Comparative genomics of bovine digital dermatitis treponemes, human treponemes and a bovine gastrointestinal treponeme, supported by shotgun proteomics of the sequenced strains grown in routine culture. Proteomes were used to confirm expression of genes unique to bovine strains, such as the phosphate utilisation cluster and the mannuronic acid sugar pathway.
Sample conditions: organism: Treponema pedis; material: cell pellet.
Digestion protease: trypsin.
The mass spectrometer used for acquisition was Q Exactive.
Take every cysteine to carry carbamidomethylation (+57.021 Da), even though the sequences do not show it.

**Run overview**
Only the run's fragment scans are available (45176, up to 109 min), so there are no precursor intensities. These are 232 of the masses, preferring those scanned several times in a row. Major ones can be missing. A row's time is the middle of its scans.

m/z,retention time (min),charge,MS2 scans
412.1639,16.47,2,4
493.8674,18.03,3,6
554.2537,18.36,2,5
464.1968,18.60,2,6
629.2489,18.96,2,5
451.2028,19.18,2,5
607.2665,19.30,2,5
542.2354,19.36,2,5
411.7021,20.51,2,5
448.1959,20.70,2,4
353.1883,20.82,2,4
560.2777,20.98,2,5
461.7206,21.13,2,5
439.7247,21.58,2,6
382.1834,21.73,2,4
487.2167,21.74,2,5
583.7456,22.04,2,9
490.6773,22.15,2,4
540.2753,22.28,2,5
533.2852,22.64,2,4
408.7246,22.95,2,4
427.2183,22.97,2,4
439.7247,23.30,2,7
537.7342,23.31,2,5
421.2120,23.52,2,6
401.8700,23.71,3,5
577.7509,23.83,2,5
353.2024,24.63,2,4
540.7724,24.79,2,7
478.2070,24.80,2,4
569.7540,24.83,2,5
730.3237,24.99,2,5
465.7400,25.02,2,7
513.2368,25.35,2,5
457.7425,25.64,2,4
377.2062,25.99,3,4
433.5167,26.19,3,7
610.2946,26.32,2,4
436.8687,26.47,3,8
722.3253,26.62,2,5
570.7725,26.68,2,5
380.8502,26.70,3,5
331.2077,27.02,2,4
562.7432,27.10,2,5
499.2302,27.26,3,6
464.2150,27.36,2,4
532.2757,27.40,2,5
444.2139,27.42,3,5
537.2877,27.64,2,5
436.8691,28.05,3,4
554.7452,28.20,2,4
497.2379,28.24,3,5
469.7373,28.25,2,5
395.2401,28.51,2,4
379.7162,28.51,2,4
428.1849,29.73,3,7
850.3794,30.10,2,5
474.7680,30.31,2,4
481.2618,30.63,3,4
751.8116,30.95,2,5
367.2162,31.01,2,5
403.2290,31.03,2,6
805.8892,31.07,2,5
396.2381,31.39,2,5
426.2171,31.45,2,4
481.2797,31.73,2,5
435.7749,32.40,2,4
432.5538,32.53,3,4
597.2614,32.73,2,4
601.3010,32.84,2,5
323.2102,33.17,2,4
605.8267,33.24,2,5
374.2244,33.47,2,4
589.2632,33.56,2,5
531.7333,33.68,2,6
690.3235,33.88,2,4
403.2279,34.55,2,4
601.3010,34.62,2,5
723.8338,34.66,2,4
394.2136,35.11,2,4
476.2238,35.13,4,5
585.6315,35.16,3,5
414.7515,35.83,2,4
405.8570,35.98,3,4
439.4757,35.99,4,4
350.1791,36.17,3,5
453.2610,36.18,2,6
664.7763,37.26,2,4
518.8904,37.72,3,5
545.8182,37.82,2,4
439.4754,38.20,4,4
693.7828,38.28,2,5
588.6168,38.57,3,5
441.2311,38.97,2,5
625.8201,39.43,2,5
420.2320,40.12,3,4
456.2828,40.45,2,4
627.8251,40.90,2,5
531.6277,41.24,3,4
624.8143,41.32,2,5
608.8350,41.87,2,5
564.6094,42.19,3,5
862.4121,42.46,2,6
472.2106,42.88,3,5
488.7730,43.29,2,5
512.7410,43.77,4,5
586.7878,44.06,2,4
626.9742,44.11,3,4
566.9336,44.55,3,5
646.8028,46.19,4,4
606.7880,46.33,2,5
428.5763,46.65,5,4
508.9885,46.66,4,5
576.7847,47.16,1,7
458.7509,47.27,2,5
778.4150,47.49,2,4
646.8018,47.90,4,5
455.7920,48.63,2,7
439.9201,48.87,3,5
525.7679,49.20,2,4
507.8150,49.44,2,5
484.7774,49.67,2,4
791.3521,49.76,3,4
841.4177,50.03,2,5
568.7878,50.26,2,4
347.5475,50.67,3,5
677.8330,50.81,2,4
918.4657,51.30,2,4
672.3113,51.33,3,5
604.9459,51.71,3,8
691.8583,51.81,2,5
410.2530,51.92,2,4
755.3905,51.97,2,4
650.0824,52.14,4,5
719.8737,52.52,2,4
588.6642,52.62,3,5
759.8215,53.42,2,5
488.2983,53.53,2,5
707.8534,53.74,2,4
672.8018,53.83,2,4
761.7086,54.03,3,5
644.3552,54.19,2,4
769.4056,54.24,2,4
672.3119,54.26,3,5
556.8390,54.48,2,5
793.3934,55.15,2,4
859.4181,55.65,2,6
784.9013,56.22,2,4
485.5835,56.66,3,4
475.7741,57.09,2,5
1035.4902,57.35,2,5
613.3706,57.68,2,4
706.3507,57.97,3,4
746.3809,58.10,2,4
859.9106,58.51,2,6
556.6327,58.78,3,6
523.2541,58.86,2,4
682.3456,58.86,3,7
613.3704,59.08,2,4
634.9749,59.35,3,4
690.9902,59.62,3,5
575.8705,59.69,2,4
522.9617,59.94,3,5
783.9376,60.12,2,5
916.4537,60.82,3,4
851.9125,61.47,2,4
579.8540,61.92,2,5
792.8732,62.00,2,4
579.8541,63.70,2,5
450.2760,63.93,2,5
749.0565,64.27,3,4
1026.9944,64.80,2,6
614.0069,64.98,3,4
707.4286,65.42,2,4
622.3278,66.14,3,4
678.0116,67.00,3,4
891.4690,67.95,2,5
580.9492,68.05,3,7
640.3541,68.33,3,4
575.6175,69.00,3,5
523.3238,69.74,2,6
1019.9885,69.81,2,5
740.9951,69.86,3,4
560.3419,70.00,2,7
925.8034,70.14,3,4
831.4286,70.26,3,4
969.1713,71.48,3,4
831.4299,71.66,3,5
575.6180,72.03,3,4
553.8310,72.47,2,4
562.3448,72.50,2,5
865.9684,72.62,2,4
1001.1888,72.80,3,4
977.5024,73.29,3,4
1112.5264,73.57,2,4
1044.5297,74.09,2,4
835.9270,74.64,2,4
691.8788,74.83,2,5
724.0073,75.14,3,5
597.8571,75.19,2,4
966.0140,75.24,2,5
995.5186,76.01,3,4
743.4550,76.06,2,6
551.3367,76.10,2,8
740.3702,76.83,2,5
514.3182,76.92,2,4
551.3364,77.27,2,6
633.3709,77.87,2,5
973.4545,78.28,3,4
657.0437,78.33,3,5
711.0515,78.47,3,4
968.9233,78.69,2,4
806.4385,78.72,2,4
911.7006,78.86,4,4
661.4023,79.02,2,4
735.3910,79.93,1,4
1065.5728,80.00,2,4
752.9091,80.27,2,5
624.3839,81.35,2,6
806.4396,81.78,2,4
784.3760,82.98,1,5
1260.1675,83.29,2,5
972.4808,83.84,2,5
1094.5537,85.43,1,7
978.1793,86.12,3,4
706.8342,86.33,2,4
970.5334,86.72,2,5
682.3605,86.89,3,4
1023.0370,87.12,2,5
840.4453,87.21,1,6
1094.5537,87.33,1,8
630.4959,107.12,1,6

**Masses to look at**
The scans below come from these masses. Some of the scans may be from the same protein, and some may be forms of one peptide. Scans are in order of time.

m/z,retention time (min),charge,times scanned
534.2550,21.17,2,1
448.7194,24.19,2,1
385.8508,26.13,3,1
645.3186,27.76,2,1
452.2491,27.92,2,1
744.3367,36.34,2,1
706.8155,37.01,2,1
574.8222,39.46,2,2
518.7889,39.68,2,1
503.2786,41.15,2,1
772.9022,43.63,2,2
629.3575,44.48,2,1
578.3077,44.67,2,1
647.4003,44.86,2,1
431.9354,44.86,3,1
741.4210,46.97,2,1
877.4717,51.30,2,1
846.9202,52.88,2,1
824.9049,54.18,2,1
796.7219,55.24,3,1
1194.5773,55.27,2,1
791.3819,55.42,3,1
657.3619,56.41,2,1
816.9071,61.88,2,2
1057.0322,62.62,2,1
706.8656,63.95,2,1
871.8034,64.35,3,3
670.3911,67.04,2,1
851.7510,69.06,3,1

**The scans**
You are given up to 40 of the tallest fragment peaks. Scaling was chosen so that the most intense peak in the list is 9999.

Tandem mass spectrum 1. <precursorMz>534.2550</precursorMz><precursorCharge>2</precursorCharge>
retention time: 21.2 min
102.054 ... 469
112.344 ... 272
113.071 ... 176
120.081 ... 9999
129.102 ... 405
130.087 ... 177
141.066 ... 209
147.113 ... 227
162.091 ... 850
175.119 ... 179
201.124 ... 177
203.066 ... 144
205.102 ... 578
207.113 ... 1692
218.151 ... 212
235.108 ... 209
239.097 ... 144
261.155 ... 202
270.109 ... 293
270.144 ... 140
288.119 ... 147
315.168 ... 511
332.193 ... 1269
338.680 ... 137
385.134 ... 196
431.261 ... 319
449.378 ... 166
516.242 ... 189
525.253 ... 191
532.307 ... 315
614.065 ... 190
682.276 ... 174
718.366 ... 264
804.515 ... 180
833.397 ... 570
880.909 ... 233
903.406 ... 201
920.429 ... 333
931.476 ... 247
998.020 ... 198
Best hit: FSDGETVNAK
ID confidence: 99%
Source protein: Oligopeptide-binding protein oppA (TPE_2006, S5ZVY6, Treponema pedis)
Peak identities: 147.11 [y1], 218.15 [y2], 332.19 [y3], 431.26 [y4], 532.31 [y5], 718.37 [y7], 833.40 [y8], 920.43 [y9], 235.11 [b2], 129.10 [y1-H2O], 130.09 [y1-NH3], 201.12 [y2-NH3], 315.17 [y3-NH3], 903.41 [y9-NH3], 207.11 [a2], 525.25 [parent-H2O++], 203.07 [int(SD)], 270.11 [int(GET-H2O)], 288.12 [int(GET)], 102.05 [immonium E], 120.08 [immonium F]

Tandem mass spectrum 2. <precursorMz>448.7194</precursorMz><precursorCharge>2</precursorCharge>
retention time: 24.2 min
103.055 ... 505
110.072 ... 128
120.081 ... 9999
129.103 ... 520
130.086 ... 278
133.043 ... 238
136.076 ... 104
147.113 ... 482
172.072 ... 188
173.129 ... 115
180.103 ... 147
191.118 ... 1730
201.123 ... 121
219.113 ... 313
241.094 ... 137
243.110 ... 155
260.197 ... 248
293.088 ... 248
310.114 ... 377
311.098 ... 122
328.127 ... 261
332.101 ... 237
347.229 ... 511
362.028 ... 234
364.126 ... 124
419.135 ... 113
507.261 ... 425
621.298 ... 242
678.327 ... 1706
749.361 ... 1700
Best hit: FAGNCSLK
ID confidence: 99%
Source protein: Oligopeptide-binding protein oppA (TPE_2006, S5ZVY6, Treponema pedis)
Peak identities: 147.11 [y1], 260.20 [y2], 347.23 [y3], 507.26 [y4], 621.30 [y5], 678.33 [y6], 749.36 [y7], 219.11 [b2], 129.10 [y1-H2O], 130.09 [y1-NH3], 191.12 [a2], 172.07 [int(GN)], 173.13 [int(SL-CO)], 201.12 [int(SL)], 243.11 [int(AGN)], 332.10 [int(GNC)], 419.14 [int(GNCS)], 120.08 [immonium F], 133.04 [immonium C(cam)]

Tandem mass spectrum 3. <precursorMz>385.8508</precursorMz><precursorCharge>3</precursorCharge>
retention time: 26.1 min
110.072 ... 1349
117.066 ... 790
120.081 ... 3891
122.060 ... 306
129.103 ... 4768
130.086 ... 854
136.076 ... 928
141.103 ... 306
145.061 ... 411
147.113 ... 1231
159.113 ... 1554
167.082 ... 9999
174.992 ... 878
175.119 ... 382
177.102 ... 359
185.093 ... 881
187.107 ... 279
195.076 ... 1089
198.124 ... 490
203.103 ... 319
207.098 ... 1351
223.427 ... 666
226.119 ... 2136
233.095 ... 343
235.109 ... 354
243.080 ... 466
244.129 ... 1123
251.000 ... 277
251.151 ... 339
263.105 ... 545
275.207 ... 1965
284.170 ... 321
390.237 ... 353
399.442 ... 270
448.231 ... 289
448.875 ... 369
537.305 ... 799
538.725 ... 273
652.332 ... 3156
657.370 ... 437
Best hit: EMGSVDFDKK
ID confidence: 98%
Source protein: Oligopeptide-binding protein oppA (TPE_2006, S5ZVY6, Treponema pedis)
Peak identities: 147.11 [y1], 275.21 [y2], 390.24 [y3], 537.31 [y4], 652.33 [y5], 448.23 [y8++], 129.10 [y1-H2O], 130.09 [y1-NH3], 187.11 [y3-NH3++], 243.08 [b2-H2O], 233.10 [a2], 226.12 [int(GSV-H2O)], 244.13 [int(GSV)], 120.08 [immonium F]

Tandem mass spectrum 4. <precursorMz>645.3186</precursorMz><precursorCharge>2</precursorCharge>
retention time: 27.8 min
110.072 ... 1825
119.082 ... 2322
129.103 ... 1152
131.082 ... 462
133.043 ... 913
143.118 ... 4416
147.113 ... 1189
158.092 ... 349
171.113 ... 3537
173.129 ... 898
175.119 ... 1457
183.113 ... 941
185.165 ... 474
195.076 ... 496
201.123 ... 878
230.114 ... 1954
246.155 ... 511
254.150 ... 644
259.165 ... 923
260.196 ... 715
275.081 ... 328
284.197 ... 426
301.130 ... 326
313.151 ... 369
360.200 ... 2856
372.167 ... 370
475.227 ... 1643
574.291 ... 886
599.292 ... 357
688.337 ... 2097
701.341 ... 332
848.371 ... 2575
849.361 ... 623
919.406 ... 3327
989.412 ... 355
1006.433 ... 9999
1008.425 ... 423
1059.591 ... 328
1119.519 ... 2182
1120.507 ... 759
Best hit: AVISACNVDNAR
ID confidence: 99%
Source protein: Thioredoxin, selenocysteine-containing (TPE_0582, S5ZYG1, Treponema pedis)
Peak identities: 175.12 [y1], 246.16 [y2], 360.20 [y3], 475.23 [y4], 574.29 [y5], 688.34 [y6], 848.37 [y7], 919.41 [y8], 1006.43 [y9], 1119.52 [y10], 171.11 [b2], 284.20 [b3], 158.09 [y1-NH3], 989.41 [y9-NH3], 143.12 [a2], 173.13 [int(IS-CO)], 183.11 [int(IS-H2O)], 201.12 [int(IS)], 275.08 [int(CN)], 133.04 [immonium C(cam)]

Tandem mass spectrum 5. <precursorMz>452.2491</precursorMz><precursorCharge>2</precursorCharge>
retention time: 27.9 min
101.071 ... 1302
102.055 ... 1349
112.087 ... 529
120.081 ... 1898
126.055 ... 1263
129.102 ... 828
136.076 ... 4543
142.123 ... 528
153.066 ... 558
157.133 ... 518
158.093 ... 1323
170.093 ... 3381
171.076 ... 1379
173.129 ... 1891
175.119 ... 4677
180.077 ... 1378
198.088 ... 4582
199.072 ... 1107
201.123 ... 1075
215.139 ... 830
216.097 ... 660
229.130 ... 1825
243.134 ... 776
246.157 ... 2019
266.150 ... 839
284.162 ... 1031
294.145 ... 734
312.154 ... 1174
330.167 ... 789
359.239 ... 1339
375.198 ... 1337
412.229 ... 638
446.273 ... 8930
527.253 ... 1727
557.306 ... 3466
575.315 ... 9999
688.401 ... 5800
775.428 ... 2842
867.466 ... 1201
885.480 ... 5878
Best hit: QSIESLAR
ID confidence: 99%
Source protein: Methyl-accepting chemotaxis protein (TPE_1382, S5ZMQ5, Treponema pedis)
Peak identities: 175.12 [y1], 246.16 [y2], 359.24 [y3], 446.27 [y4], 575.32 [y5], 688.40 [y6], 775.43 [y7], 216.10 [b2], 158.09 [y1-NH3], 229.13 [y2-NH3], 557.31 [y5-H2O], 198.09 [b2-H2O], 199.07 [b2-NH3], 312.15 [b3-NH3], 527.25 [b5-H2O], 101.07 [a1], 173.13 [int(SI-CO)], 201.12 [int(SI)], 215.14 [int(IE-CO)], 243.13 [int(IE)], 330.17 [int(SIE)], 102.06 [immonium E], 112.09 [immonium R-NH3]

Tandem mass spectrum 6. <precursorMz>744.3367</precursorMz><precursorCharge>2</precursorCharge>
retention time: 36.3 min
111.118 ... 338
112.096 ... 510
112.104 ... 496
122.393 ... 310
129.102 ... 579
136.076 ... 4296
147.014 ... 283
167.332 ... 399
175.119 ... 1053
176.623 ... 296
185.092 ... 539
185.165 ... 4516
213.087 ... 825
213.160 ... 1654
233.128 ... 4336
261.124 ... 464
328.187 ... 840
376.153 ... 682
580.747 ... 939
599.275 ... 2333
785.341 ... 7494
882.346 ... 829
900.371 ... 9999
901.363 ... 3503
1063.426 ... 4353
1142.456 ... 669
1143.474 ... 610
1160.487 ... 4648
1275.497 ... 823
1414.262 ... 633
Best hit: VIDNSSCFRM[Oxidation]DK
ID confidence: 35%
Source protein: Aspartate-semialdehyde dehydrogenase (asd, A0AAE6M775, Treponema phagedenis), if the peptide is right
Peak identities: 1160.49 [y9], 580.75 [y9++], 1275.50 [y10], 213.16 [b2], 328.19 [b3], 129.10 [y1-H2O], 1143.47 [y9-NH3], 599.28 [b6-NH3], 185.17 [a2]

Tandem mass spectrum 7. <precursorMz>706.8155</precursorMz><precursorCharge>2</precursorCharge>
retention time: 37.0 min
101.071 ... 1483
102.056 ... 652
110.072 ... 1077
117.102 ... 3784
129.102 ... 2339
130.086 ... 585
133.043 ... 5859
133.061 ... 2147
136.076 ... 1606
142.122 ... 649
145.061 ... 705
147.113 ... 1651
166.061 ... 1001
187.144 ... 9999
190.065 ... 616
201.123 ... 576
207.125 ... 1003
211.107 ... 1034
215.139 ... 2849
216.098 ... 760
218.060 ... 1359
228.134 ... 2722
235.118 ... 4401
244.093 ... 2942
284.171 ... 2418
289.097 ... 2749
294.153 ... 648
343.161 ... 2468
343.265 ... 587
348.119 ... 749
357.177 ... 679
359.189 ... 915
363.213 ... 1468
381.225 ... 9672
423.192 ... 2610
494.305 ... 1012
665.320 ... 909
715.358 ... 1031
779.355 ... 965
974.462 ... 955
Best hit: TLCGAMNEIM[Oxidation]EK
ID confidence: 90%
Source protein: Oligopeptide-binding protein oppA (TPE_2006, S5ZVY6, Treponema pedis)
Peak identities: 147.11 [y1], 423.19 [y3], 665.32 [y5], 779.36 [y6], 215.14 [b2], 129.10 [y1-H2O], 130.09 [y1-NH3], 715.36 [y6-CH4SO], 974.46 [y9-CH4SO], 187.14 [a2], 289.10 [int(CGA)], 357.18 [int(NEI)], 102.06 [immonium E], 133.04 [immonium C(cam)]

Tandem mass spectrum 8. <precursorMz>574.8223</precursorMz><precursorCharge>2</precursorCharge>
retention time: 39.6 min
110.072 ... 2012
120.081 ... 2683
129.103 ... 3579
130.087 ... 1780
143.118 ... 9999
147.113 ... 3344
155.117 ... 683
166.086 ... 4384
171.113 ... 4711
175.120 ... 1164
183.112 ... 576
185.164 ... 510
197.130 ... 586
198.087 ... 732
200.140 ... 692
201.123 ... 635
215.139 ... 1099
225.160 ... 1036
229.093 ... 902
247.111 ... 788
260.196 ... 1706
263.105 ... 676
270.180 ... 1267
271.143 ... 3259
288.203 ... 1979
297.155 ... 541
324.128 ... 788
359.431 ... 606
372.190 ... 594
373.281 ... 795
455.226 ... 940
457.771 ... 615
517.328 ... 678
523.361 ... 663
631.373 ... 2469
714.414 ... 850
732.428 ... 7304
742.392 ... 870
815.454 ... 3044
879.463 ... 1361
Best hit: GIVM[Oxidation]TGGGSLLK
ID confidence: 99%
Source protein: Cell shape-determining protein MreB (mreB, S6A8Q9, Treponema pedis)
Peak identities: 147.11 [y1], 260.20 [y2], 373.28 [y3], 517.33 [y5], 631.37 [y7], 732.43 [y8], 879.46 [y9], 171.11 [b2], 270.18 [b3], 129.10 [y1-H2O], 130.09 [y1-NH3], 714.41 [y8-H2O], 143.12 [a2], 183.11 [int(SL-H2O)], 201.12 [int(SL)], 247.11 [int(VM[Oxidation])]

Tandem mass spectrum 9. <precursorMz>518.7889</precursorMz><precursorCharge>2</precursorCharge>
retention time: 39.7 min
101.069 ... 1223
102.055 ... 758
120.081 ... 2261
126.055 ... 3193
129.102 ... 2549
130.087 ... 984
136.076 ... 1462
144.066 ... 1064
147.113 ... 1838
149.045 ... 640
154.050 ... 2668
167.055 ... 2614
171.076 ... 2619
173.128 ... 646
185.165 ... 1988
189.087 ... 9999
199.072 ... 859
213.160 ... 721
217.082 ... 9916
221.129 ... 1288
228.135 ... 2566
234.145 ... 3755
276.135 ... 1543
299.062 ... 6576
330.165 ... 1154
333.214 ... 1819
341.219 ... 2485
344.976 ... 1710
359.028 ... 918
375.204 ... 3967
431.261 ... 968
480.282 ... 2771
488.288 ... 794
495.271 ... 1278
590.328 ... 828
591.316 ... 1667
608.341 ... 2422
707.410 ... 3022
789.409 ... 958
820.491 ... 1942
Best hit: SELVQFVSK
ID confidence: 99%
Source protein: Thioredoxin, selenocysteine-containing (TPE_0582, S5ZYG1, Treponema pedis)
Peak identities: 147.11 [y1], 234.15 [y2], 333.21 [y3], 480.28 [y4], 608.34 [y5], 707.41 [y6], 820.49 [y7], 217.08 [b2], 330.17 [b3], 129.10 [y1-H2O], 130.09 [y1-NH3], 590.33 [y5-H2O], 591.32 [y5-NH3], 199.07 [b2-H2O], 189.09 [a2], 185.17 [int(LV-CO)], 213.16 [int(LV)], 228.14 [int(VQ)], 276.14 [int(QF)], 341.22 [int(LVQ)], 375.20 [int(VQF)], 488.29 [int(LVQF)], 102.06 [immonium E], 120.08 [immonium F]

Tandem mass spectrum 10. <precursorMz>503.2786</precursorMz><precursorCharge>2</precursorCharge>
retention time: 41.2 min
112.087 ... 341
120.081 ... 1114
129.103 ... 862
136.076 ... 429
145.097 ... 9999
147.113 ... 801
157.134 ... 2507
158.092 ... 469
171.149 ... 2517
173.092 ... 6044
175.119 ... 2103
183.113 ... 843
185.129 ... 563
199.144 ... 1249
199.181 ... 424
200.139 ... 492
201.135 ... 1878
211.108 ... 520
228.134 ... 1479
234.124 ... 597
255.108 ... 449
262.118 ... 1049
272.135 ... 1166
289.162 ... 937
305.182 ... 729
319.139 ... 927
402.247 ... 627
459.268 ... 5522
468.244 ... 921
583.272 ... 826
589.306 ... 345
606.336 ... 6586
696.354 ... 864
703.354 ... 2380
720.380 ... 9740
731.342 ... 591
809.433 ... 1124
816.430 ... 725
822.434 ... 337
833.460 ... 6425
Best hit: TALNFGLNR
ID confidence: 99%
Source protein: Oligopeptide-binding protein oppA (TPE_2006, S5ZVY6, Treponema pedis)
Peak identities: 175.12 [y1], 289.16 [y2], 402.25 [y3], 459.27 [y4], 606.34 [y5], 720.38 [y6], 833.46 [y7], 173.09 [b2], 158.09 [y1-NH3], 272.14 [y2-NH3], 589.31 [y5-NH3], 703.35 [y6-NH3], 816.43 [y7-NH3], 145.10 [a2], 157.13 [int(AL-CO)], 185.13 [int(AL)], 200.14 [int(LN-CO)], 228.13 [int(LN)], 234.12 [int(NF-CO)], 262.12 [int(NF)], 319.14 [int(NFG)], 112.09 [immonium R-NH3], 120.08 [immonium F]

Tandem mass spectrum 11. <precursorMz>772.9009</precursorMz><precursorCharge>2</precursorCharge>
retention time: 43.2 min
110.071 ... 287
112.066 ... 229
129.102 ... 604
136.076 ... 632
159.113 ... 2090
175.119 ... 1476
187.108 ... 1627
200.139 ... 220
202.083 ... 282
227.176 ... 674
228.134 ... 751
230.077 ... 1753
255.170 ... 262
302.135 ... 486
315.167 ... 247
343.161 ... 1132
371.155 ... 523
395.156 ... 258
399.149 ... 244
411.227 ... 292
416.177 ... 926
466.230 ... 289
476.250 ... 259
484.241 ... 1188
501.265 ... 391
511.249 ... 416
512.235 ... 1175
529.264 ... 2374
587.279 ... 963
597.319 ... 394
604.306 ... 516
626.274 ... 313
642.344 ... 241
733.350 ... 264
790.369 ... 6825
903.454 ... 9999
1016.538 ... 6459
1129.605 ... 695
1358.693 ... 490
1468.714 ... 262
Best hit: SVDNLIIGEQTAER
ID confidence: 99%
Source protein: Cell shape-determining protein MreB (mreB, S6A8Q9, Treponema pedis)
Peak identities: 175.12 [y1], 476.25 [y4], 604.31 [y5], 733.35 [y6], 790.37 [y7], 903.45 [y8], 1016.54 [y9], 1358.69 [y12], 187.11 [b2], 302.14 [b3], 416.18 [b4], 529.26 [b5], 642.34 [b6], 587.28 [y5-NH3], 399.15 [b4-NH3], 511.25 [b5-H2O], 512.24 [b5-NH3], 159.11 [a2], 501.27 [a5], 200.14 [int(NL-CO)], 202.08 [int(DN-CO)], 227.18 [int(LI)], 228.13 [int(NL)], 230.08 [int(DN)], 343.16 [int(DNL)]

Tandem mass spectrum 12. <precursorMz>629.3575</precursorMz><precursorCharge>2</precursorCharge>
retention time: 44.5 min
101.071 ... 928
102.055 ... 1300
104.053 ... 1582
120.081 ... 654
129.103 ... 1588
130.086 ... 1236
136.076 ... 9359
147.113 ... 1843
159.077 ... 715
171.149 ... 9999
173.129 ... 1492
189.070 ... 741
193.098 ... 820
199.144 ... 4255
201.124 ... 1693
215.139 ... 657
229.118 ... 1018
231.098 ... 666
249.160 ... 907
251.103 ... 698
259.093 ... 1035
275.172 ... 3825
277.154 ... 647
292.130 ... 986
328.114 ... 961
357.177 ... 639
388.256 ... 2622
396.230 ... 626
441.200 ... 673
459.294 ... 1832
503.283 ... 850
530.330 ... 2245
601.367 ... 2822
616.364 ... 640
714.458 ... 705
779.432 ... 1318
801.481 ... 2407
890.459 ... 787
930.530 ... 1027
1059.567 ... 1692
Best hit: VVEESLAAAIGAK
ID confidence: 99%
Source protein: Cell shape-determining protein MreB (mreB, S6A8Q9, Treponema pedis)
Peak identities: 147.11 [y1], 275.17 [y3], 388.26 [y4], 459.29 [y5], 530.33 [y6], 601.37 [y7], 714.46 [y8], 801.48 [y9], 930.53 [y10], 1059.57 [y11], 199.14 [b2], 129.10 [y1-H2O], 130.09 [y1-NH3], 201.12 [y2-NH3], 171.15 [a2], 229.12 [int(VE)], 231.10 [int(EE-CO)], 259.09 [int(EE)], 102.06 [immonium E]

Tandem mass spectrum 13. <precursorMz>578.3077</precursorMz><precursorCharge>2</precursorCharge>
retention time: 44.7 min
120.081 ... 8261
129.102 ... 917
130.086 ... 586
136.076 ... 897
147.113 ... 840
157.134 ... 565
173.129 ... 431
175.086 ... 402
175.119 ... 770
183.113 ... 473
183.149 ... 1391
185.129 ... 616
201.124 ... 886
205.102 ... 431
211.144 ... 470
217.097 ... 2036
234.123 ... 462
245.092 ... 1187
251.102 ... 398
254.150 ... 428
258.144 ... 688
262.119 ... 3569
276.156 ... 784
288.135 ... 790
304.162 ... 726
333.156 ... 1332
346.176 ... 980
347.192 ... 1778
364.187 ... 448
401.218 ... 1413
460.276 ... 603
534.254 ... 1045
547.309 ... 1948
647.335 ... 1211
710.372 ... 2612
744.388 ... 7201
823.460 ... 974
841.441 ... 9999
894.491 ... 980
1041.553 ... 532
Best hit: FNAIYSLAEK
ID confidence: 99%
Source protein: Methyl-accepting chemotaxis protein (TPE_1382, S5ZMQ5, Treponema pedis)
Peak identities: 147.11 [y1], 276.16 [y2], 347.19 [y3], 460.28 [y4], 547.31 [y5], 710.37 [y6], 823.46 [y7], 894.49 [y8], 262.12 [b2], 333.16 [b3], 129.10 [y1-H2O], 130.09 [y1-NH3], 258.14 [y2-H2O], 245.09 [b2-NH3], 234.12 [a2], 157.13 [int(AI-CO)], 185.13 [int(AI)], 251.10 [int(YS)], 346.18 [int(IYS-H2O)], 364.19 [int(IYS)], 120.08 [immonium F], 136.08 [immonium Y]
Apparently also in the isolation window: ISIPPLTEER [z=2] - 175.12 [y1], 201.12 [b2], 304.16 [y2], 534.25 [y4], 647.34 [y5], 744.39 [y6], 841.44 [y7], 1041.55 [y9]

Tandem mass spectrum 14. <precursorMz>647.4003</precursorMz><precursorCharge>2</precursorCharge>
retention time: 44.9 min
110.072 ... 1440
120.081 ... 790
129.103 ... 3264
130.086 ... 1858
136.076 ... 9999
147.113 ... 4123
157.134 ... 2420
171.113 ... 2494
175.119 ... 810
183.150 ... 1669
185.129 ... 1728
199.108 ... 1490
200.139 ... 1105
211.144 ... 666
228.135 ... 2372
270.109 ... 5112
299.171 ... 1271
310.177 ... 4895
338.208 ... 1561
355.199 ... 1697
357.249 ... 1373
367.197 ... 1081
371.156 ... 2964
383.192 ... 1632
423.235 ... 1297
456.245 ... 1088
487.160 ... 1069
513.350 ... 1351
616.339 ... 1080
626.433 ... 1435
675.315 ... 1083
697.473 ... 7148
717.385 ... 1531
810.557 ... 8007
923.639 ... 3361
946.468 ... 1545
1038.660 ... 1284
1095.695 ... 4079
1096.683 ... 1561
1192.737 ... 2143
Best hit: TPGDIIAIRPLK
ID confidence: 99%
Source protein: Cell shape-determining protein MreB (mreB, S6A8Q9, Treponema pedis)
Peak identities: 147.11 [y1], 357.25 [y3], 513.35 [y4], 626.43 [y5], 697.47 [y6], 810.56 [y7], 923.64 [y8], 1038.66 [y9], 1095.70 [y10], 1192.74 [y11], 199.11 [b2], 371.16 [b4], 129.10 [y1-H2O], 130.09 [y1-NH3], 171.11 [a2], 228.14 [a3], 157.13 [int(IA-CO)], 183.15 [int(PL-CO)], 185.13 [int(IA)], 211.14 [int(PL)], 270.11 [int(PGD)], 383.19 [int(PGDI)]

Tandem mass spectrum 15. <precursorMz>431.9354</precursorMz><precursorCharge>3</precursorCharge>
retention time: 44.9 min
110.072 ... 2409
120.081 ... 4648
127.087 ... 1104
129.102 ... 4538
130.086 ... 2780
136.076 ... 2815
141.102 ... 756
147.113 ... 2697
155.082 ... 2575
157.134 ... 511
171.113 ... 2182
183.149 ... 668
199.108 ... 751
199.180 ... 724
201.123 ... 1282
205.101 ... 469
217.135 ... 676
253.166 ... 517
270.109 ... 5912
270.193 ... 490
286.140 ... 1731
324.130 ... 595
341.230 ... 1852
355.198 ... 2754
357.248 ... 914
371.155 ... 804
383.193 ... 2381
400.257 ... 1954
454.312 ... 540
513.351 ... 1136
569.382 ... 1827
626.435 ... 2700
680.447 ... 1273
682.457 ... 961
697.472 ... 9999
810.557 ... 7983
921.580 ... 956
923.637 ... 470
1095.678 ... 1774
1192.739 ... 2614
Same neutral mass as scan 14, in a different charge state and at about the same time. Shared peaks include that scan's y3, y4, y5, y6, y7, y8, y10 and y11.
Best hit: TPGDIIAIRPLK
ID confidence: 99%
Source protein: Cell shape-determining protein MreB (mreB, S6A8Q9, Treponema pedis)
Peak identities: 147.11 [y1], 357.25 [y3], 513.35 [y4], 626.44 [y5], 697.47 [y6], 810.56 [y7], 923.64 [y8], 1095.68 [y10], 1192.74 [y11], 199.11 [b2], 371.16 [b4], 129.10 [y1-H2O], 130.09 [y1-NH3], 680.45 [y6-NH3], 171.11 [a2], 127.09 [int(PG-CO)], 155.08 [int(PG)], 270.11 [int(PGD)], 270.19 [int(IR)], 286.14 [int(GDI)], 341.23 [int(AIR)], 383.19 [int(PGDI)], 454.31 [int(IAIR)]

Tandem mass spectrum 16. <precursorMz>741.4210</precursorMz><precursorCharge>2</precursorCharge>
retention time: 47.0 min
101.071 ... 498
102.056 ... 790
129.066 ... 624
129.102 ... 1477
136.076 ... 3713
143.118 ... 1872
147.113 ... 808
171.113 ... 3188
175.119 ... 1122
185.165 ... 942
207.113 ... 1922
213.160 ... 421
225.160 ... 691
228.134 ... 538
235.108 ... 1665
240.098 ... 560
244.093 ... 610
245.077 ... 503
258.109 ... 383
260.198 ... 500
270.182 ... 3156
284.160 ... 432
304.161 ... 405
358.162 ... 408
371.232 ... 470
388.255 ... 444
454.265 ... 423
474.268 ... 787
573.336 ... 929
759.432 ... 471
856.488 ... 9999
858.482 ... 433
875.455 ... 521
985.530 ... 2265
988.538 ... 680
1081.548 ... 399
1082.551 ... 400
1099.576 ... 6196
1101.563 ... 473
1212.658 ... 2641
Best hit: GIVINEPSVVAVER
ID confidence: 99%
Source protein: Cell shape-determining protein MreB (mreB, S6A8Q9, Treponema pedis)
Peak identities: 175.12 [y1], 304.16 [y2], 474.27 [y4], 573.34 [y5], 759.43 [y7], 856.49 [y8], 985.53 [y9], 1099.58 [y10], 1212.66 [y11], 171.11 [b2], 270.18 [b3], 1082.55 [y10-NH3], 143.12 [a2], 185.17 [int(IV-CO)], 213.16 [int(IV)], 228.13 [int(IN)], 244.09 [int(NE)], 284.16 [int(PSV)], 454.27 [int(PSVVA)], 102.06 [immonium E]

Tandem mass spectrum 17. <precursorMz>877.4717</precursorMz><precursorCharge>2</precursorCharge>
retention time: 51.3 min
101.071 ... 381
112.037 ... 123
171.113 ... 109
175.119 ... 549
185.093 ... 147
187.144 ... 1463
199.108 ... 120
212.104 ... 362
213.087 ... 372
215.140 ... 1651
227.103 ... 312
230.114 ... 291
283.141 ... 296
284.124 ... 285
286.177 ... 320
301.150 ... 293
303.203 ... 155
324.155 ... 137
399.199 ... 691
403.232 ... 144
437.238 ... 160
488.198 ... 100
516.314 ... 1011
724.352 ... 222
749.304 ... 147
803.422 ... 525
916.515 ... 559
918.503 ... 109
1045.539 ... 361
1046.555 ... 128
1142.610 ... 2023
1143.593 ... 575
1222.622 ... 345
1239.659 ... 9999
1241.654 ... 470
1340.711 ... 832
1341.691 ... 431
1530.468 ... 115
Best hit: TLAQTPPELTADIVER
ID confidence: 99%
Source protein: Cell shape-determining protein MreB (mreB, S6A8Q9, Treponema pedis)
Peak identities: 175.12 [y1], 403.23 [y3], 516.31 [y4], 803.42 [y7], 916.52 [y8], 1142.61 [y10], 1239.66 [y11], 1340.71 [y12], 215.14 [b2], 286.18 [b3], 1222.62 [y11-NH3], 187.14 [a2], 171.11 [int(TP-CO)], 199.11 [int(TP)], 212.10 [int(QT-H2O)], 227.10 [int(PE)], 230.11 [int(QT)], 283.14 [int(AQT-H2O)], 301.15 [int(AQT)], 324.16 [int(PPE)], 437.24 [int(PPEL)], 101.07 [immonium Q]

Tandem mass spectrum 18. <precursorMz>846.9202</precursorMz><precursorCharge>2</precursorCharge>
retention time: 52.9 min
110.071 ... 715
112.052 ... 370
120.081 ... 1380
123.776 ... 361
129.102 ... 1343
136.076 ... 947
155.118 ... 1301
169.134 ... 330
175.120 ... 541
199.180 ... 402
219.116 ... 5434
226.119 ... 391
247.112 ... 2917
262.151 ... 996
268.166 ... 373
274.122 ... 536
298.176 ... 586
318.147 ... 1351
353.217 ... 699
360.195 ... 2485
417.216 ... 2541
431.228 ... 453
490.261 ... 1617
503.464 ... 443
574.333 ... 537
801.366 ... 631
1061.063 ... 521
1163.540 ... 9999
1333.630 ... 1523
Best hit: M[Oxidation]VIGIPSCITDVESR
ID confidence: 99%
Source protein: Cell shape-determining protein MreB (mreB, S6A8Q9, Treponema pedis)
Peak identities: 175.12 [y1], 262.15 [y2], 490.26 [y4], 1163.54 [y10], 1333.63 [y12], 247.11 [b2], 360.20 [b3], 417.22 [b4], 353.22 [b4-CH4SO], 219.12 [a2], 268.17 [int(GIP)], 274.12 [int(CI)], 298.18 [int(IPS)]

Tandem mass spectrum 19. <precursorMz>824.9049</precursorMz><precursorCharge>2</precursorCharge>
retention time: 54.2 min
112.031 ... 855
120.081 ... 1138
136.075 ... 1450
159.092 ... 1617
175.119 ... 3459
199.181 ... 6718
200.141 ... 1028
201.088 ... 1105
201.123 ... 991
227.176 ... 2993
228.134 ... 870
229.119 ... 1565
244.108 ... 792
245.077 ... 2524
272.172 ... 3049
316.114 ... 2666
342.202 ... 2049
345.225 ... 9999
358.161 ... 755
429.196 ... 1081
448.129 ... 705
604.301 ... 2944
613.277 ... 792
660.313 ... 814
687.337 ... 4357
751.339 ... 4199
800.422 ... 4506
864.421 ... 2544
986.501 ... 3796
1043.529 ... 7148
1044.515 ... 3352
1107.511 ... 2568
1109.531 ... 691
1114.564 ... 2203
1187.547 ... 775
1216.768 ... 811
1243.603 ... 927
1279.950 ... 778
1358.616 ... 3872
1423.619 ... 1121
Best hit: ILDEAGWIM[Oxidation]GSDGIR
ID confidence: 99%
Source protein: Oligopeptide-binding protein oppA (TPE_2006, S5ZVY6, Treponema pedis)
Peak identities: 175.12 [y1], 345.23 [y3], 604.30 [y6], 751.34 [y7], 864.42 [y8], 1107.51 [y10], 227.18 [b2], 342.20 [b3], 687.34 [y7-CH4SO], 800.42 [y8-CH4SO], 986.50 [y9-CH4SO], 1043.53 [y10-CH4SO], 1114.56 [y11-CH4SO], 1243.60 [y12-CH4SO], 199.18 [a2], 201.09 [int(EA)], 201.12 [int(LD-CO)], 229.12 [int(LD)], 244.11 [int(GW)], 245.08 [int(DE)], 316.11 [int(DEA)], 358.16 [int(LDE)], 429.20 [int(LDEA)], 159.09 [immonium W]

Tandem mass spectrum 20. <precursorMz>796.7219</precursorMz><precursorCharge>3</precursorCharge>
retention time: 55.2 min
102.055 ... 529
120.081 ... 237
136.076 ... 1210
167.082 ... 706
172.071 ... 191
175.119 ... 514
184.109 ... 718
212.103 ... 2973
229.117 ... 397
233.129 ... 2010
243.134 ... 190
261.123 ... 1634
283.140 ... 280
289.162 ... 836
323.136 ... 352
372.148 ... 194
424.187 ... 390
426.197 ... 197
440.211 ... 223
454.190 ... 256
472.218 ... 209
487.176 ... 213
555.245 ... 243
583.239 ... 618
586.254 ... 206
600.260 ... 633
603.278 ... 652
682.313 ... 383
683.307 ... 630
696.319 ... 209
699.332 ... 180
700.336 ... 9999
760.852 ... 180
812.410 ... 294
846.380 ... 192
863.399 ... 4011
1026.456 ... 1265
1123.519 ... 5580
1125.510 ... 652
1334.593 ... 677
Best hit: IDAGNELVLEPNPYYPNAENR
ID confidence: 99%
Source protein: Oligopeptide-binding protein oppA (TPE_2006, S5ZVY6, Treponema pedis)
Peak identities: 175.12 [y1], 289.16 [y2], 603.28 [y5], 700.34 [y6], 863.40 [y7], 1026.46 [y8], 1123.52 [y9], 1334.59 [y11], 229.12 [b2], 600.26 [b6], 812.41 [b8], 472.22 [y4-NH3], 586.25 [y5-NH3], 683.31 [y6-NH3], 846.38 [y7-NH3], 454.19 [b5-NH3], 583.24 [b6-NH3], 696.32 [b7-NH3], 172.07 [int(GN)], 184.11 [int(PN-CO)], 212.10 [int(PN)], 233.13 [int(PY-CO)], 243.13 [int(EL)], 261.12 [int(PY)], 283.14 [int(PNA)], 372.15 [int(AGNE)], 424.19 [int(PYY)], 102.06 [immonium E], 136.08 [immonium Y]

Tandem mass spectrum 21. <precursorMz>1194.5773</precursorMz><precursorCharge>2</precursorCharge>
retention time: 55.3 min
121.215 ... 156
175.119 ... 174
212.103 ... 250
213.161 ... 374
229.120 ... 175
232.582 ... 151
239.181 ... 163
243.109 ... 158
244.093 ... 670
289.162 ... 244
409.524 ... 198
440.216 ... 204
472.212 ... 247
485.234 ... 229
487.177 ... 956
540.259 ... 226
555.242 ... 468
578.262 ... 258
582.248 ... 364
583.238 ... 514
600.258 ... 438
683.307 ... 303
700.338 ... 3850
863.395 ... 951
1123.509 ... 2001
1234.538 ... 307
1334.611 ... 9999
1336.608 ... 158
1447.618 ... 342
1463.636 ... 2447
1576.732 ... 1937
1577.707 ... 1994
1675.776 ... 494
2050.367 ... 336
The same neutral mass as scan 20, at another charge and at about the same time. Recurring here: scan 20's b2, b6, y1, y2, y6, y7, y9 and y11.
Best hit: IDAGNELVLEPNPYYPNAENR
ID confidence: 99%
Source protein: Oligopeptide-binding protein oppA (TPE_2006, S5ZVY6, Treponema pedis)
Peak identities: 175.12 [y1], 289.16 [y2], 700.34 [y6], 863.40 [y7], 1123.51 [y9], 1334.61 [y11], 1463.64 [y12], 1576.73 [y13], 1675.78 [y14], 229.12 [b2], 600.26 [b6], 472.21 [y4-NH3], 683.31 [y6-NH3], 582.25 [b6-H2O], 583.24 [b6-NH3], 212.10 [int(PN)], 243.11 [int(AGN)], 244.09 [int(NE)]

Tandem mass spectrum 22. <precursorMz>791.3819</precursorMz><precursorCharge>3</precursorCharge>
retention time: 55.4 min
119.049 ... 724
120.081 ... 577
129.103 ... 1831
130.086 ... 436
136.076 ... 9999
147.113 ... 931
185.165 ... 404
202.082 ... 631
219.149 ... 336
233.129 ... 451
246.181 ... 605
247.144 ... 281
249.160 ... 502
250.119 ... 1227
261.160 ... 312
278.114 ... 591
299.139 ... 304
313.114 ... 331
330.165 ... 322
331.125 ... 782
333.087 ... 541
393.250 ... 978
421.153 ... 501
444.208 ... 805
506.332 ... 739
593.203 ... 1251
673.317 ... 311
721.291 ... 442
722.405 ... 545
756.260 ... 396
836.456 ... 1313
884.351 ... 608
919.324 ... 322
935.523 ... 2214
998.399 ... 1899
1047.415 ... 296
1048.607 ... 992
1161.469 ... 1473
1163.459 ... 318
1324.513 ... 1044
Best hit: NYKPYCGDYYIVNSELFVK
ID confidence: 99%
Source protein: Oligopeptide-binding protein oppA (TPE_2006, S5ZVY6, Treponema pedis)
Peak identities: 147.11 [y1], 246.18 [y2], 393.25 [y3], 506.33 [y4], 722.41 [y6], 836.46 [y7], 935.52 [y8], 1048.61 [y9], 278.11 [b2], 998.40 [b8], 1161.47 [b9], 1324.51 [b10], 129.10 [y1-H2O], 130.09 [y1-NH3], 250.12 [a2], 202.08 [int(NS)], 219.15 [int(FV-CO)], 247.14 [int(FV)], 261.16 [int(LF)], 313.11 [int(NSE-H2O)], 330.17 [int(SEL)], 331.13 [int(NSE)], 333.09 [int(CGD)], 421.15 [int(PYC)], 444.21 [int(NSEL)], 593.20 [int(PYCGD)], 120.08 [immonium F], 136.08 [immonium Y]

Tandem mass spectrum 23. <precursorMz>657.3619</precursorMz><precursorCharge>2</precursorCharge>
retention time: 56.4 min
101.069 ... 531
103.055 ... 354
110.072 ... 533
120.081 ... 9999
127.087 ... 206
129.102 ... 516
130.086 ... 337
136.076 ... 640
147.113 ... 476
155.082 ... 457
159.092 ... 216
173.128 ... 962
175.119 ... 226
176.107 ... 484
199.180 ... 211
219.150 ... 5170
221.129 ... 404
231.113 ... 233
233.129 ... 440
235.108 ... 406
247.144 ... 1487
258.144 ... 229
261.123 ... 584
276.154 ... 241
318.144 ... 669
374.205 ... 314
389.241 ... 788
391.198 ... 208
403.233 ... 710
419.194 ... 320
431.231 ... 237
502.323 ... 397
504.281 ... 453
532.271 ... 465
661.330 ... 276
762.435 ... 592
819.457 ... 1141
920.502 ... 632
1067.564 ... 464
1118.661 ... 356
Best hit: FVFTGPYIIEK
ID confidence: 99%
Source protein: Oligopeptide-binding protein oppA (TPE_2006, S5ZVY6, Treponema pedis)
Peak identities: 147.11 [y1], 276.15 [y2], 389.24 [y3], 502.32 [y4], 762.44 [y6], 819.46 [y7], 920.50 [y8], 1067.56 [y9], 247.14 [b2], 129.10 [y1-H2O], 130.09 [y1-NH3], 258.14 [y2-H2O], 219.15 [a2], 127.09 [int(GP-CO)], 155.08 [int(GP)], 233.13 [int(PY-CO)], 261.12 [int(PY)], 318.14 [int(GPY)], 374.21 [int(PYI)], 419.19 [int(TGPY)], 431.23 [int(GPYI)], 120.08 [immonium F], 136.08 [immonium Y]

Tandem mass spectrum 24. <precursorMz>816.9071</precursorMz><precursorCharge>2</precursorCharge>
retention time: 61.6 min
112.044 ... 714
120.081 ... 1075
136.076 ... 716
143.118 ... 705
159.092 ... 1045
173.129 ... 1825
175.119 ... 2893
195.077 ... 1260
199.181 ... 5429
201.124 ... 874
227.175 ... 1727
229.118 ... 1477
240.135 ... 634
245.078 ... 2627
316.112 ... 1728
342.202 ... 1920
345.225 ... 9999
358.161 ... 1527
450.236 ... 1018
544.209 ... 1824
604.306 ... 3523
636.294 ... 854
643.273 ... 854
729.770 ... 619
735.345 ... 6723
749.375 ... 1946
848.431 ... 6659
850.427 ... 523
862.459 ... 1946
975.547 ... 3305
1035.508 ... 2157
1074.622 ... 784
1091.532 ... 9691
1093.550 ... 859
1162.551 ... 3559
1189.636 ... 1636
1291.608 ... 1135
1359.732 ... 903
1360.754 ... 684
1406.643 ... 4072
Relative to scan 19, this peptide measures about 16.00 Da lighter. Recurring here: that scan's b2, b3, y1, y3 and y6. Moved by the same mass: that scan's y7 to 735.35, y8 to 848.43, y10 to 1091.53.
Best hit: ILDEAGWIMGSDGIR
ID confidence: 99%
Source protein: Oligopeptide-binding protein oppA (TPE_2006, S5ZVY6, Treponema pedis)
Peak identities: 175.12 [y1], 345.23 [y3], 604.31 [y6], 735.35 [y7], 848.43 [y8], 1091.53 [y10], 1291.61 [y12], 1406.64 [y13], 227.18 [b2], 342.20 [b3], 199.18 [a2], 201.12 [int(LD-CO)], 229.12 [int(LD)], 245.08 [int(DE)], 316.11 [int(DEA)], 358.16 [int(LDE)], 159.09 [immonium W]

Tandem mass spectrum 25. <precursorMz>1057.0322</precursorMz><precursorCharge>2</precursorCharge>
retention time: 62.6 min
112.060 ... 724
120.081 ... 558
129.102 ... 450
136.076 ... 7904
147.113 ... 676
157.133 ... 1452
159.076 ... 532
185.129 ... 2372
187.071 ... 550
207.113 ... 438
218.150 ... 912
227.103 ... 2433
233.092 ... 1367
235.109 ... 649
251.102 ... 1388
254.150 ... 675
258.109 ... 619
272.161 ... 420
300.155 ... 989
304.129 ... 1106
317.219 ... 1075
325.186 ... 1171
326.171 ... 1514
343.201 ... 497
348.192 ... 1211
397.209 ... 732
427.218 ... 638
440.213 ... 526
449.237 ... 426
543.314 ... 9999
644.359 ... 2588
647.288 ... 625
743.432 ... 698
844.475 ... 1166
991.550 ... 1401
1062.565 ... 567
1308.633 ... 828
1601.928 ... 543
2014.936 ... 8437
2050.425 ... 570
Best hit: LAYSAGELDMAFTVTPEVAK
ID confidence: 99%
Source protein: Oligopeptide-binding protein oppA (TPE_2006, S5ZVY6, Treponema pedis)
Peak identities: 147.11 [y1], 218.15 [y2], 317.22 [y3], 543.31 [y5], 644.36 [y6], 743.43 [y7], 844.48 [y8], 991.55 [y9], 1308.63 [y12], 185.13 [b2], 348.19 [b3], 129.10 [y1-H2O], 157.13 [a2], 159.08 [int(SA)], 187.07 [int(GE)], 207.11 [int(AY-CO)], 227.10 [int(PE)], 233.09 [int(YS-H2O)], 235.11 [int(AY)], 251.10 [int(YS)], 258.11 [int(AGE)], 300.16 [int(GEL)], 326.17 [int(PEV)], 397.21 [int(PEVA)], 427.22 [int(VTPE)], 449.24 [int(FTVT)], 120.08 [immonium F], 136.08 [immonium Y]

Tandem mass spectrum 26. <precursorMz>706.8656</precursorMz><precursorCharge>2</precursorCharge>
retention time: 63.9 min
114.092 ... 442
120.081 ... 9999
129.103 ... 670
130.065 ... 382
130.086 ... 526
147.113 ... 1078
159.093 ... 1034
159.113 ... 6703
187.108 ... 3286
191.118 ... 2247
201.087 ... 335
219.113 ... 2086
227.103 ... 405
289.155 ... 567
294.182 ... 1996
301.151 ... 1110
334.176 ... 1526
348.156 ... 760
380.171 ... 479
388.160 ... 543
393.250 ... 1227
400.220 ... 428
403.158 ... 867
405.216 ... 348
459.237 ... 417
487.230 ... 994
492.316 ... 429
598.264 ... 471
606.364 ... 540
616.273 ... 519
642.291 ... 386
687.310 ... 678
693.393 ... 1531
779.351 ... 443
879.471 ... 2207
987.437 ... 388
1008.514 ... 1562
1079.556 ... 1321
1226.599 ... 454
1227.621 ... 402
Best hit: SVFAEWSNVVFK
ID confidence: 99%
Source protein: Oligopeptide-binding protein oppA (TPE_2006, S5ZVY6, Treponema pedis)
Peak identities: 147.11 [y1], 294.18 [y2], 393.25 [y3], 492.32 [y4], 606.36 [y5], 693.39 [y6], 879.47 [y7], 1008.51 [y8], 1079.56 [y9], 187.11 [b2], 334.18 [b3], 405.22 [b4], 129.10 [y1-H2O], 130.09 [y1-NH3], 159.11 [a2], 191.12 [int(FA-CO)], 201.09 [int(AE)], 219.11 [int(FA)], 301.15 [int(SNV)], 348.16 [int(FAE)], 388.16 [int(WSN)], 400.22 [int(SNVV)], 487.23 [int(WSNV)], 120.08 [immonium F], 159.09 [immonium W]

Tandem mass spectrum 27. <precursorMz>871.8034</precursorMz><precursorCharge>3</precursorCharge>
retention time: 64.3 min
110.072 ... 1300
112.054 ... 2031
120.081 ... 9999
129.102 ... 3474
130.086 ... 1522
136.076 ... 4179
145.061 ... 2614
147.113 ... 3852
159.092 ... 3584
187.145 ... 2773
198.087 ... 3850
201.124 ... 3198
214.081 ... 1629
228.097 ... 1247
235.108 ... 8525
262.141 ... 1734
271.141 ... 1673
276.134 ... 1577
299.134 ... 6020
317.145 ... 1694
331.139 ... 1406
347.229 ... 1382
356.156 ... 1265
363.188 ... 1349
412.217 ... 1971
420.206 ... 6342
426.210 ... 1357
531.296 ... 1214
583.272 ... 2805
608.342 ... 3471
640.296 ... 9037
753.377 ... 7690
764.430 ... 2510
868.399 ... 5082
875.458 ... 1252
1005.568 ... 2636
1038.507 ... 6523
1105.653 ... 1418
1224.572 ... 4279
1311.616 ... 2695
Best hit: no confident match
Several fragments fit a peptide of similar m/z: GSATLSWGIDLGYGTDK [z=2] - 145.06 [b2], 147.11 [y1], 262.14 [y2], 317.15 [b4], 363.19 [y3], 420.21 [y4], 583.27 [y5], 640.30 [y6], 753.38 [y7], 868.40 [y8], 1038.51 [y10], 1311.62 [y12]

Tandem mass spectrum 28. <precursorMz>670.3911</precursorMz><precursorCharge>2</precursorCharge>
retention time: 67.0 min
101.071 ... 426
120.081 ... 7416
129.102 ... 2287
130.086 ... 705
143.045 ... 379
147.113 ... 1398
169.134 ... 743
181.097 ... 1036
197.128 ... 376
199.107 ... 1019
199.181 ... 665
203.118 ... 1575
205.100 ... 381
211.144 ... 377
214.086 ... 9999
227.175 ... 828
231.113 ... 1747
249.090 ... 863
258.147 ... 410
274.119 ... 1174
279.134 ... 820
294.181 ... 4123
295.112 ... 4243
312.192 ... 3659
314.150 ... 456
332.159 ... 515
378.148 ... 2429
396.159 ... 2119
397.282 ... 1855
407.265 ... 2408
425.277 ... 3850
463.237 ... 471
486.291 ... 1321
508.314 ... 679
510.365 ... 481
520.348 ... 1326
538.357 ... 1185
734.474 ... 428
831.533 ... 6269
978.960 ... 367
Best hit: FM[Oxidation]TIPTLILFK
ID confidence: 99%
Source protein: Thioredoxin, selenocysteine-containing (TPE_0582, S5ZYG1, Treponema pedis)
Peak identities: 147.11 [y1], 294.18 [y2], 407.27 [y3], 520.35 [y4], 734.47 [y6], 831.53 [y7], 295.11 [b2], 396.16 [b3], 129.10 [y1-H2O], 130.09 [y1-NH3], 231.11 [b2-CH4SO], 332.16 [b3-CH4SO], 378.15 [b3-H2O], 181.10 [int(PT-H2O)], 199.11 [int(PT)], 199.18 [int(LI-CO)], 211.14 [int(IP)], 227.18 [int(LI)], 249.09 [int(M[Oxidation]T)], 312.19 [int(TIP)], 425.28 [int(IPTL)], 538.36 [int(PTLIL)], 120.08 [immonium F]

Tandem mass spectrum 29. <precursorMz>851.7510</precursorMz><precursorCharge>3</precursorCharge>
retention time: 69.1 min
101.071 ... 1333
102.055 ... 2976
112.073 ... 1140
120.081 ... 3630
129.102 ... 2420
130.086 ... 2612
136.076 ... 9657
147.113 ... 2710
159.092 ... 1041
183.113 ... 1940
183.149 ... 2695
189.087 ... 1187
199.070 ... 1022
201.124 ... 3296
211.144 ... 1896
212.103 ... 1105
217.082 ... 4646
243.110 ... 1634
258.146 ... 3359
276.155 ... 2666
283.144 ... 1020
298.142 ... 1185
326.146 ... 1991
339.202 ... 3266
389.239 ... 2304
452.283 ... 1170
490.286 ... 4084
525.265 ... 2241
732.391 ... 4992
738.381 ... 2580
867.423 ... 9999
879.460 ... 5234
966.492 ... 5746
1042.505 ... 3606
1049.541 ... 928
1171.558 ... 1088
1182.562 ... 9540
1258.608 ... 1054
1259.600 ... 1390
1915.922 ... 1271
Best hit: LPLQGNDEVTDLSEYFNQTIEK
ID confidence: 98%
Source protein: Methyl-accepting chemotaxis protein (TPE_1382, S5ZMQ5, Treponema pedis)
Peak identities: 147.11 [y1], 276.16 [y2], 389.24 [y3], 490.29 [y4], 732.39 [y6], 879.46 [y7], 1042.51 [y8], 1171.56 [y9], 1258.61 [y10], 211.14 [b2], 452.28 [b4], 738.38 [b7], 867.42 [b8], 966.49 [b9], 1182.56 [b11], 129.10 [y1-H2O], 130.09 [y1-NH3], 258.15 [y2-H2O], 1049.54 [b10-H2O], 183.15 [a2], 183.11 [int(VT-H2O)], 189.09 [int(TD-CO)], 199.07 [int(TD-H2O)], 201.12 [int(VT)], 217.08 [int(TD)], 243.11 [int(NQ)], 339.20 [int(PLQ)], 101.07 [immonium Q], 102.06 [immonium E], 120.08 [immonium F], 136.08 [immonium Y], 1259.60 [y10 13C]

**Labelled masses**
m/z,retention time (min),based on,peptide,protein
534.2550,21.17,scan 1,FSDGETVNAK,Oligopeptide-binding protein oppA (S5ZVY6)
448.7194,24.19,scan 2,FAGNCSLK,Oligopeptide-binding protein oppA (S5ZVY6)
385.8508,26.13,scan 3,EMGSVDFDKK,Oligopeptide-binding protein oppA (S5ZVY6)
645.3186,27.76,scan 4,AVISACNVDNAR,"Thioredoxin, selenocysteine-containing (S5ZYG1)"
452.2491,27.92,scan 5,QSIESLAR,Methyl-accepting chemotaxis protein (S5ZMQ5)
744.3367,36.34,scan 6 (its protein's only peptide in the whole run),VIDNSSCFRM[Oxidation]DK (only a guess),"asd, if the peptide is right (rests on one peptide)"
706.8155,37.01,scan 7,TLCGAMNEIM[Oxidation]EK,Oligopeptide-binding protein oppA (S5ZVY6)
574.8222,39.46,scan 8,GIVM[Oxidation]TGGGSLLK,mreB
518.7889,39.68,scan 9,SELVQFVSK,"Thioredoxin, selenocysteine-containing (S5ZYG1)"
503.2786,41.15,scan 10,TALNFGLNR,Oligopeptide-binding protein oppA (S5ZVY6)
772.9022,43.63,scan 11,SVDNLIIGEQTAER,mreB
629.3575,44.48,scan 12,VVEESLAAAIGAK,mreB
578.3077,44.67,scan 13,FNAIYSLAEK,Methyl-accepting chemotaxis protein (S5ZMQ5)
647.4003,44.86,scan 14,TPGDIIAIRPLK,mreB
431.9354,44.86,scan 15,TPGDIIAIRPLK,mreB
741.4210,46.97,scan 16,GIVINEPSVVAVER,mreB
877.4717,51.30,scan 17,TLAQTPPELTADIVER,mreB
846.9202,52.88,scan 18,M[Oxidation]VIGIPSCITDVESR,mreB
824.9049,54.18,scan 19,ILDEAGWIM[Oxidation]GSDGIR,Oligopeptide-binding protein oppA (S5ZVY6)
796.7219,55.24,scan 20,IDAGNELVLEPNPYYPNAENR,Oligopeptide-binding protein oppA (S5ZVY6)
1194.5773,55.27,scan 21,IDAGNELVLEPNPYYPNAENR,Oligopeptide-binding protein oppA (S5ZVY6)
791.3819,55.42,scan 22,NYKPYCGDYYIVNSELFVK,Oligopeptide-binding protein oppA (S5ZVY6)
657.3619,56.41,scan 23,FVFTGPYIIEK,Oligopeptide-binding protein oppA (S5ZVY6)
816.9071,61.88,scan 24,ILDEAGWIMGSDGIR,Oligopeptide-binding protein oppA (S5ZVY6)
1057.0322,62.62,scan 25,LAYSAGELDMAFTVTPEVAK,Oligopeptide-binding protein oppA (S5ZVY6)
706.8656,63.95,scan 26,SVFAEWSNVVFK,Oligopeptide-binding protein oppA (S5ZVY6)
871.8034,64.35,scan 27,unknown,-
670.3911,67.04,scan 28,FM[Oxidation]TIPTLILFK,"Thioredoxin, selenocysteine-containing (S5ZYG1)"
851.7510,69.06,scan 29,LPLQGNDEVTDLSEYFNQTIEK,Methyl-accepting chemotaxis protein (S5ZMQ5)

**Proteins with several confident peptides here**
- Scans 1, 2, 3, 7, 10, 19, 20, 21, 22, 23, 24, 25 and 26: 11 peptides of Oligopeptide-binding protein oppA (TPE_2006, S5ZVY6, Treponema pedis). These scans cover residues 99-120, 154-165, 172-203, 219-238, 274-282, 305-312, 321-335, 435-444 and 479-497 of its 497 residues.
- Scans 4, 9 and 28: 3 peptides of Thioredoxin, selenocysteine-containing (TPE_0582, S5ZYG1, Treponema pedis). These scans cover residues 18-29, 37-47 and 62-70 of its 72 residues.
- Scans 5, 13 and 29: 3 peptides of Methyl-accepting chemotaxis protein (TPE_1382, S5ZMQ5, Treponema pedis). These scans cover residues 58-79, 301-310 and 404-411 of its 418 residues.
- Scans 8, 11, 12, 14, 15, 16, 17 and 18: 7 peptides of Cell shape-determining protein MreB (mreB, S6A8Q9, Treponema pedis). These scans cover residues 28-41, 60-71, 103-117, 133-145, 197-210 and 267-294 of its 344 residues.